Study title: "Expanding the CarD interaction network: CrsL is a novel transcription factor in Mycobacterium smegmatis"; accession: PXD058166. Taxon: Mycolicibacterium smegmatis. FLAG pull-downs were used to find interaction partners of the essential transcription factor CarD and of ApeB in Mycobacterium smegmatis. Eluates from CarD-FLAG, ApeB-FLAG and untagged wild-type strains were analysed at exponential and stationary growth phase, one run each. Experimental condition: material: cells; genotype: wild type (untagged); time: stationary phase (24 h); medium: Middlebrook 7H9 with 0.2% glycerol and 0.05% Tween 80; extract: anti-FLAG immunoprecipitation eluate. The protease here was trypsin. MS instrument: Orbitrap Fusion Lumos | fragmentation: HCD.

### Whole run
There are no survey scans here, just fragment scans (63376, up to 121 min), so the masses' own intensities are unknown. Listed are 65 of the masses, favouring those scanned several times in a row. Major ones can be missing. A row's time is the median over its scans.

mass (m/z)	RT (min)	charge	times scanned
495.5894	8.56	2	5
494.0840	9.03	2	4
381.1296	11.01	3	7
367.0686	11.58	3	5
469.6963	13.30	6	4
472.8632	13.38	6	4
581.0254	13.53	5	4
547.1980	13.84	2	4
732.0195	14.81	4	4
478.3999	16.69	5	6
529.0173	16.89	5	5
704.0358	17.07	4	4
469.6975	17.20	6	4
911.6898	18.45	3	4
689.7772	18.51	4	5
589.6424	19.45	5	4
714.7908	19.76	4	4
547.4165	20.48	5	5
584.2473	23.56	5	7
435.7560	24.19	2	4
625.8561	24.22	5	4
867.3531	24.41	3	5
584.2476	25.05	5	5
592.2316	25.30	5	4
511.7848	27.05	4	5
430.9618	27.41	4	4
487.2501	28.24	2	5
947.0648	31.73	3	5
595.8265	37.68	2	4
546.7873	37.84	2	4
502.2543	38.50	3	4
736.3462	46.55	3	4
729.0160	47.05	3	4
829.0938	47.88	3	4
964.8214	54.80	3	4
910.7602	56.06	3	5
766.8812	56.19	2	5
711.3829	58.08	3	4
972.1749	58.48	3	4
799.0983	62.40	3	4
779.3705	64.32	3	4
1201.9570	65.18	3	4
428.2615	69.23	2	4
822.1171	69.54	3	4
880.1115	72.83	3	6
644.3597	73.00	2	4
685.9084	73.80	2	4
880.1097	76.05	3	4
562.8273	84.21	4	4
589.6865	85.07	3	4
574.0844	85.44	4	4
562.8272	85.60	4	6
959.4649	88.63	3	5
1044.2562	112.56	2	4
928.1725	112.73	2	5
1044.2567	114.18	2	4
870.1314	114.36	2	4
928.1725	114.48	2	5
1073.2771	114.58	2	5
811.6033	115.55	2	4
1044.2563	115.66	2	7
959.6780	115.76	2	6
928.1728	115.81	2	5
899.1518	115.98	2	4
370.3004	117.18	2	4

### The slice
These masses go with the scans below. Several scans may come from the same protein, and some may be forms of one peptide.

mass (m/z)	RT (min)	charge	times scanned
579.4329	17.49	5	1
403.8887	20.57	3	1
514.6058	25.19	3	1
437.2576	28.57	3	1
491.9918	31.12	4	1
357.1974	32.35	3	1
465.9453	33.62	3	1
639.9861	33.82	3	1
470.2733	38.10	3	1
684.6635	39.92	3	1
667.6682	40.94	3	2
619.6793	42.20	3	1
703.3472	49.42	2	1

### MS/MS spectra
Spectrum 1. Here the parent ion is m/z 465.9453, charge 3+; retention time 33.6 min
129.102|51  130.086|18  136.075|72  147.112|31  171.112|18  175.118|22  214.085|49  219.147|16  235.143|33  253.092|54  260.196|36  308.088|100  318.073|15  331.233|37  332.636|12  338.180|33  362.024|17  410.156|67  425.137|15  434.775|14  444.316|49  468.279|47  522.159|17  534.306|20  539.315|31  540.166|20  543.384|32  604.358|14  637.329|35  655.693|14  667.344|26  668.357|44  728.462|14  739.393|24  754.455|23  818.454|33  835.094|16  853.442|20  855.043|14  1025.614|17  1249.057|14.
Ion assignments: y1 = 147.112, y2 = 260.196, y3 = 331.233, y4 = 444.316, y5 = 543.384, y7 = 728.462, b4 = 468.279, b5 = 539.315, b6 = 668.357, b7 = 739.393, b8 = 853.442, y1-H2O = 129.102, y1-NH3 = 130.086
Shortlist: {"KPEIAEANVLALK": "99%"}

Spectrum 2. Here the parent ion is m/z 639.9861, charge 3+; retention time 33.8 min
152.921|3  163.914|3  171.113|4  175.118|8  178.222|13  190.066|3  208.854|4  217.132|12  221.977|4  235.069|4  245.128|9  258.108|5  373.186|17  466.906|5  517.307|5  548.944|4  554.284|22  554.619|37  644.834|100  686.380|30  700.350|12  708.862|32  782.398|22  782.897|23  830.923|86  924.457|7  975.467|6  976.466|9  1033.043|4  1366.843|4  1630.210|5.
Ion assignments: y1 = 175.118, y6 = 686.380, y11 2+ = 644.834, y12 2+ = 708.862, y13 2+ = 782.398, y14 2+ = 830.923, y14 3+ = 554.284, b3 = 258.108, y12-NH3 2+ = 700.350, int. PF-CO = 217.132, int. PF = 245.128, int. PFQ = 373.186, y14 3+ isotope = 554.619, y13 2+ isotope = 782.897
Shortlist: {"AGEPFQPYARDPETLAR": "90%"}

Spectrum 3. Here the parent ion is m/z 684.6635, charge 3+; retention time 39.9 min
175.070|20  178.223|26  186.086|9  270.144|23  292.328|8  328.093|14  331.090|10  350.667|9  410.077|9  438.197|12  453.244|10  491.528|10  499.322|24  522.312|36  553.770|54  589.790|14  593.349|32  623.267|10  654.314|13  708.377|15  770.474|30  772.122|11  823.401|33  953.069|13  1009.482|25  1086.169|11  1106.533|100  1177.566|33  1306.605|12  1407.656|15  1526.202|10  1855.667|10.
Ion assignments: y4 = 522.312, y5 = 593.349, y6 = 708.377, y7 = 823.401, y8 = 1009.482, y9 = 1106.533, y9 2+ = 553.770, y10 = 1177.566, y11 = 1306.605, y12 = 1407.656, b2 = 175.070, b3-H2O = 270.144, int. GGA = 186.086
Shortlist: {"SSLGGAATTEAPWDDAPHLR": "99%"}

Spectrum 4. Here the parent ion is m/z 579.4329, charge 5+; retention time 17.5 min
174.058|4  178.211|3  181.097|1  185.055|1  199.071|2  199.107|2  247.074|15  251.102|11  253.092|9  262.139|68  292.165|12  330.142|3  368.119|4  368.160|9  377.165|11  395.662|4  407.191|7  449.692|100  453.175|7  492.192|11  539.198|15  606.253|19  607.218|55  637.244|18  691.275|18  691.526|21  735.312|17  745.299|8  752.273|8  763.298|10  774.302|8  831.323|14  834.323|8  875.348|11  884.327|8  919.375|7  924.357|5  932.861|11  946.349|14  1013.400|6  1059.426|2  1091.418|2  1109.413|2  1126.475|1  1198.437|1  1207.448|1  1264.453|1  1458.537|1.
Ion assignments: none
Shortlist: no reliable match

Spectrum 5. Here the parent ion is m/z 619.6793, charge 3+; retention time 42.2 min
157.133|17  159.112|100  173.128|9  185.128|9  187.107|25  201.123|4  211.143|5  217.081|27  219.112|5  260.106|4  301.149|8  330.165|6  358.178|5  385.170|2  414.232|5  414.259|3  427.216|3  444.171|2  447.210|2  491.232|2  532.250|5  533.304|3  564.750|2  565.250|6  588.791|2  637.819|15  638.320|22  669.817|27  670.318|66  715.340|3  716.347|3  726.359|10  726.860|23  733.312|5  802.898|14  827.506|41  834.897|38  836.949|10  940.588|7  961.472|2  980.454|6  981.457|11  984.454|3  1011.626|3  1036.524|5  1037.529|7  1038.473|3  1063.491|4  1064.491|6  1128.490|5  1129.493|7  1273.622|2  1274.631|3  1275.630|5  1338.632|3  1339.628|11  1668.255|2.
Ion assignments: y7 = 827.506, y7 2+ = 414.259, y8 = 940.588, y9 = 1011.626, y15 2+ = 836.949, b2 = 185.128, a2 = 157.133
Shortlist: {"AIAFAEENAIPINVTKR": "90%"}

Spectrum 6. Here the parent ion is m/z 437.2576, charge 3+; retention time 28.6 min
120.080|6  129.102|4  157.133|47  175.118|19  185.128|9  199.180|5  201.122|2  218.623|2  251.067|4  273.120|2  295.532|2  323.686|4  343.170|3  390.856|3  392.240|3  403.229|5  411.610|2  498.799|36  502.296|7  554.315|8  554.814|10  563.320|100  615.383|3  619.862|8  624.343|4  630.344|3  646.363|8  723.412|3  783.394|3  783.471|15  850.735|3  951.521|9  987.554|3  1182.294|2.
Ion assignments: y1 = 175.118, y3 = 403.229, y4 = 502.296, y5 = 615.383, y7 = 783.471, y7 2+ = 392.240, y9 2+ = 498.799, y10 2+ = 563.320, y11 2+ = 619.862, b2 = 185.128, b6 = 624.343, y2-NH3 = 273.120, y10-H2O 2+ = 554.315, a2 = 157.133, int. EGR = 343.170, y10-H2O 2+ isotope = 554.814
Shortlist: {"ALEGRPALVLDR": "99%"}

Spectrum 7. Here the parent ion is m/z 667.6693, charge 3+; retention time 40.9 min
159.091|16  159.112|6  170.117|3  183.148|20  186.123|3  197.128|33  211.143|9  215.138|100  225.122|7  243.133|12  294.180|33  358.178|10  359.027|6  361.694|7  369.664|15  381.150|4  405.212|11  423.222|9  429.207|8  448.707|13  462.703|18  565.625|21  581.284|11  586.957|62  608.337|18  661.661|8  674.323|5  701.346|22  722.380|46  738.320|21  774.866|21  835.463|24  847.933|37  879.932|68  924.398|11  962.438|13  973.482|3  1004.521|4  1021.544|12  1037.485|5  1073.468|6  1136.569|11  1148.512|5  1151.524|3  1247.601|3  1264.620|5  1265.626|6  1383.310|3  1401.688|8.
Ion assignments: y2 = 294.180, y3 = 423.222, y5 = 608.337, y6 = 722.380, y6 2+ = 361.694, y7 = 835.463, y8 = 1021.544, y9 = 1136.569, y10 = 1264.620, y11 = 1401.688, y11 2+ = 701.346, y12 2+ = 774.866, y14 2+ = 879.932, y14 3+ = 586.957, b2 = 243.133, y3-H2O = 405.212, y8-NH3 = 1004.521, y10-NH3 = 1247.601, y14-CH4SO 2+ = 847.933, b2-H2O = 225.122, b8-H2O = 962.438, b9-H2O = 1148.512, a2 = 215.138, prec-H2O 3+ = 661.661, int. LP-CO = 183.148, int. GK = 186.123, int. LP = 211.143, int. PIM(ox) = 358.178, int. HQD = 381.150, int. NGKE = 429.207, int. PIM(ox)HQD = 738.320, immonium W = 159.091, y10 isotope = 1265.626
Shortlist: {"ELPIM(ox)HQDWLNGKEFK": "99%"}

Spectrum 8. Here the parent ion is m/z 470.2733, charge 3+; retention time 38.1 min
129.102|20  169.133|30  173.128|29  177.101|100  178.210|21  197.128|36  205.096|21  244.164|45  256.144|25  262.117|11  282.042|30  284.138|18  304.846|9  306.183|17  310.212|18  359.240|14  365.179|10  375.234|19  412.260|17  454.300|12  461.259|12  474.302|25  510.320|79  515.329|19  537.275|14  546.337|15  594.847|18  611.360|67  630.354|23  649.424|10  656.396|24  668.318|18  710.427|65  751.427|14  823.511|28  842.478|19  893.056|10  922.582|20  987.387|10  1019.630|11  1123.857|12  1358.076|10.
Ion assignments: y3 = 375.234, y4 = 474.302, y5 = 611.360, y5 2+ = 306.183, y6 = 710.427, y7 = 823.511, y7 2+ = 412.260, y8 = 922.582, y9 = 1019.630, y9 2+ = 510.320, b2 = 205.096, a2 = 177.101, int. PV-CO = 169.133, int. PV = 197.128, int. FN = 262.117, int. PVI = 310.212, int. PVIVH = 546.337
Shortlist: {"GFNAPVIVHVVTR": "99%"}

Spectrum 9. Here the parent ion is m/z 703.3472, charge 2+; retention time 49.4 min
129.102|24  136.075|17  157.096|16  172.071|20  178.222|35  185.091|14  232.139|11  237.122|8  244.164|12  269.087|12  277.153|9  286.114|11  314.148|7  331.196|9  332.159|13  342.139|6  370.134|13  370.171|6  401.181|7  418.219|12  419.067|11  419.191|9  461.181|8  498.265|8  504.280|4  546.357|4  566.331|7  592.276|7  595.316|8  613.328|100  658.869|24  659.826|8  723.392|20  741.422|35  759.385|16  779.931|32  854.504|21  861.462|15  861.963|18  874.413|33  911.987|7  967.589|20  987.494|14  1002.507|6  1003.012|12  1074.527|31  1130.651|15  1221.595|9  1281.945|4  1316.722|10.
Ion assignments: y2 = 232.139, y3 = 418.219, y6 = 759.385, y7 = 874.413, y8 = 987.494, y9 = 1074.527, y10 = 1221.595, y11 2+ = 659.826, b2 = 185.091, b3 = 332.159, b4 = 419.191, b3-H2O = 314.148, b4-H2O = 401.181, a2 = 157.096
Shortlist: {"SPFSIDQNVWGR": "99%"}

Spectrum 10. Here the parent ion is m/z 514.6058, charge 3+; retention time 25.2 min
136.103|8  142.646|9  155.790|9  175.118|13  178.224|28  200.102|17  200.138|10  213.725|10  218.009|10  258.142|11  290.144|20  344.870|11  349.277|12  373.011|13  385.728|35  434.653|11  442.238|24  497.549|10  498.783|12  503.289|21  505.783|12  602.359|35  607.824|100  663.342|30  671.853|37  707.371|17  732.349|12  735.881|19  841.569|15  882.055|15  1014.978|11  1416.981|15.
Ion assignments: y1 = 175.118, y2 = 290.144, y6 = 732.349, y11 2+ = 607.824, y12 2+ = 671.853, y13 2+ = 707.371, y14 2+ = 735.881, b3 = 200.102, y12-NH3 2+ = 663.342, int. GRLD = 442.238
Shortlist: {"AGAQGVGRLDVVEDR": "99%"}

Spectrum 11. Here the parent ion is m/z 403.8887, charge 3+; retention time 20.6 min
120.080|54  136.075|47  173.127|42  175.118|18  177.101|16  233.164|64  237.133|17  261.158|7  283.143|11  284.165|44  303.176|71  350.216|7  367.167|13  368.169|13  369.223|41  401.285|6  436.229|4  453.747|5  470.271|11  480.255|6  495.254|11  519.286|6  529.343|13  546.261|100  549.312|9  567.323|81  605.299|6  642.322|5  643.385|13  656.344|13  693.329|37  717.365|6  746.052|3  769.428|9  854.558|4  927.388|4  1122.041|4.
Ion assignments: y1 = 175.118, y5 = 519.286, y6 = 656.344, y7 = 769.428, y8 2+ = 453.747, a2 = 177.101, immonium F = 120.080
Shortlist: {"GFVHLHGLSSR": "90%"}

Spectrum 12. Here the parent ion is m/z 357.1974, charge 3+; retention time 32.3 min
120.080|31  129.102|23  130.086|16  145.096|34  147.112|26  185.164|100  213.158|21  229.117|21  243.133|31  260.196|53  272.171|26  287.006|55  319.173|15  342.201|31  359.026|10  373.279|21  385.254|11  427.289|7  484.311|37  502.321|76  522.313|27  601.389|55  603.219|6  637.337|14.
Ion assignments: y2 = 272.171, y3 = 385.254, y4 = 522.313, y5 = 637.337, y5 2+ = 319.173, a2 = 145.096, immonium F = 120.080
Shortlist: {"TAFLDHIPR": "99%"}

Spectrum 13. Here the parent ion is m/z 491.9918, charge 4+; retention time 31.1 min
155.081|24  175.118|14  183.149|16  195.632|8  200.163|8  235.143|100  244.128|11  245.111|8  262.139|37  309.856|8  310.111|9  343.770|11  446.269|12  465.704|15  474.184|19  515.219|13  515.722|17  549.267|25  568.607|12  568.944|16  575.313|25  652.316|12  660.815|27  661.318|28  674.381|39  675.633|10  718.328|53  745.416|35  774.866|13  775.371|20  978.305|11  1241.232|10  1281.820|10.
Ion assignments: y1 = 175.118, y4 = 446.269, y5 = 575.313, y6 = 674.381, y7 = 745.416, y12 2+ = 660.815, y13 2+ = 718.328, y14 2+ = 774.866, y15 3+ = 549.267, a2 = 235.143, int. GP = 155.081, int. DGH = 310.111, y12 2+ isotope = 661.318, y14 2+ isotope = 775.371
Shortlist: {"YVGPIDGHDEHAVESALR": "99%"}

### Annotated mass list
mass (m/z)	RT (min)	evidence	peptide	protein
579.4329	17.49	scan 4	unlabelled	-
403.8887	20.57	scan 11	GFVHLHGLSSR	argG
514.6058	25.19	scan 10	AGAQGVGRLDVVEDR	argG
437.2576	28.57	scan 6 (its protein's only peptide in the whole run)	ALEGRPALVLDR	Conserved membrane protein (I7G1C4) (rests on one peptide)
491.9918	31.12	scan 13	YVGPIDGHDEHAVESALR	dxs
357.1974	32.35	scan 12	TAFLDHIPR	Pyridine nucleotide-disulfide oxidoreductase domain-containing protein 2 (I7FDY2)
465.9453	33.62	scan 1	KPEIAEANVLALK	Pyruvate synthase (A0R171)
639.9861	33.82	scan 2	AGEPFQPYARDPETLAR	Pyruvate synthase (A0R171)
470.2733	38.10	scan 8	GFNAPVIVHVVTR	dxs
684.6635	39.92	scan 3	SSLGGAATTEAPWDDAPHLR	Pyridine nucleotide-disulfide oxidoreductase domain-containing protein 2 (I7FDY2)
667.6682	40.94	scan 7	ELPIM(ox)HQDWLNGKEFK	-
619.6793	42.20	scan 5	AIAFAEENAIPINVTKR	argG
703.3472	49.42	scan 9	SPFSIDQNVWGR	argG

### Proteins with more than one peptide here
- Scans 1 and 2: 2 peptides of Pyruvate synthase (MSMEG_4646, A0R171). These scans cover residues 201-213 and 439-455 of its 651 residues.
- Scans 3 and 12: 2 peptides of Pyridine nucleotide-disulfide oxidoreductase domain-containing protein 2 (MSMEI_0647, I7FDY2). These scans cover residues 37-56 and 306-314 of its 553 residues.
- Scans 5, 9, 10 and 11: 4 peptides of Argininosuccinate synthase (argG, A0QYS6). These scans cover residues 155-183, 248-262 and 380-390 of its 399 residues.
- Scans 8 and 13: 2 peptides of 1-deoxy-D-xylulose-5-phosphate synthase (dxs, A0QW19). These scans cover residues 246-263 and 267-279 of its 638 residues.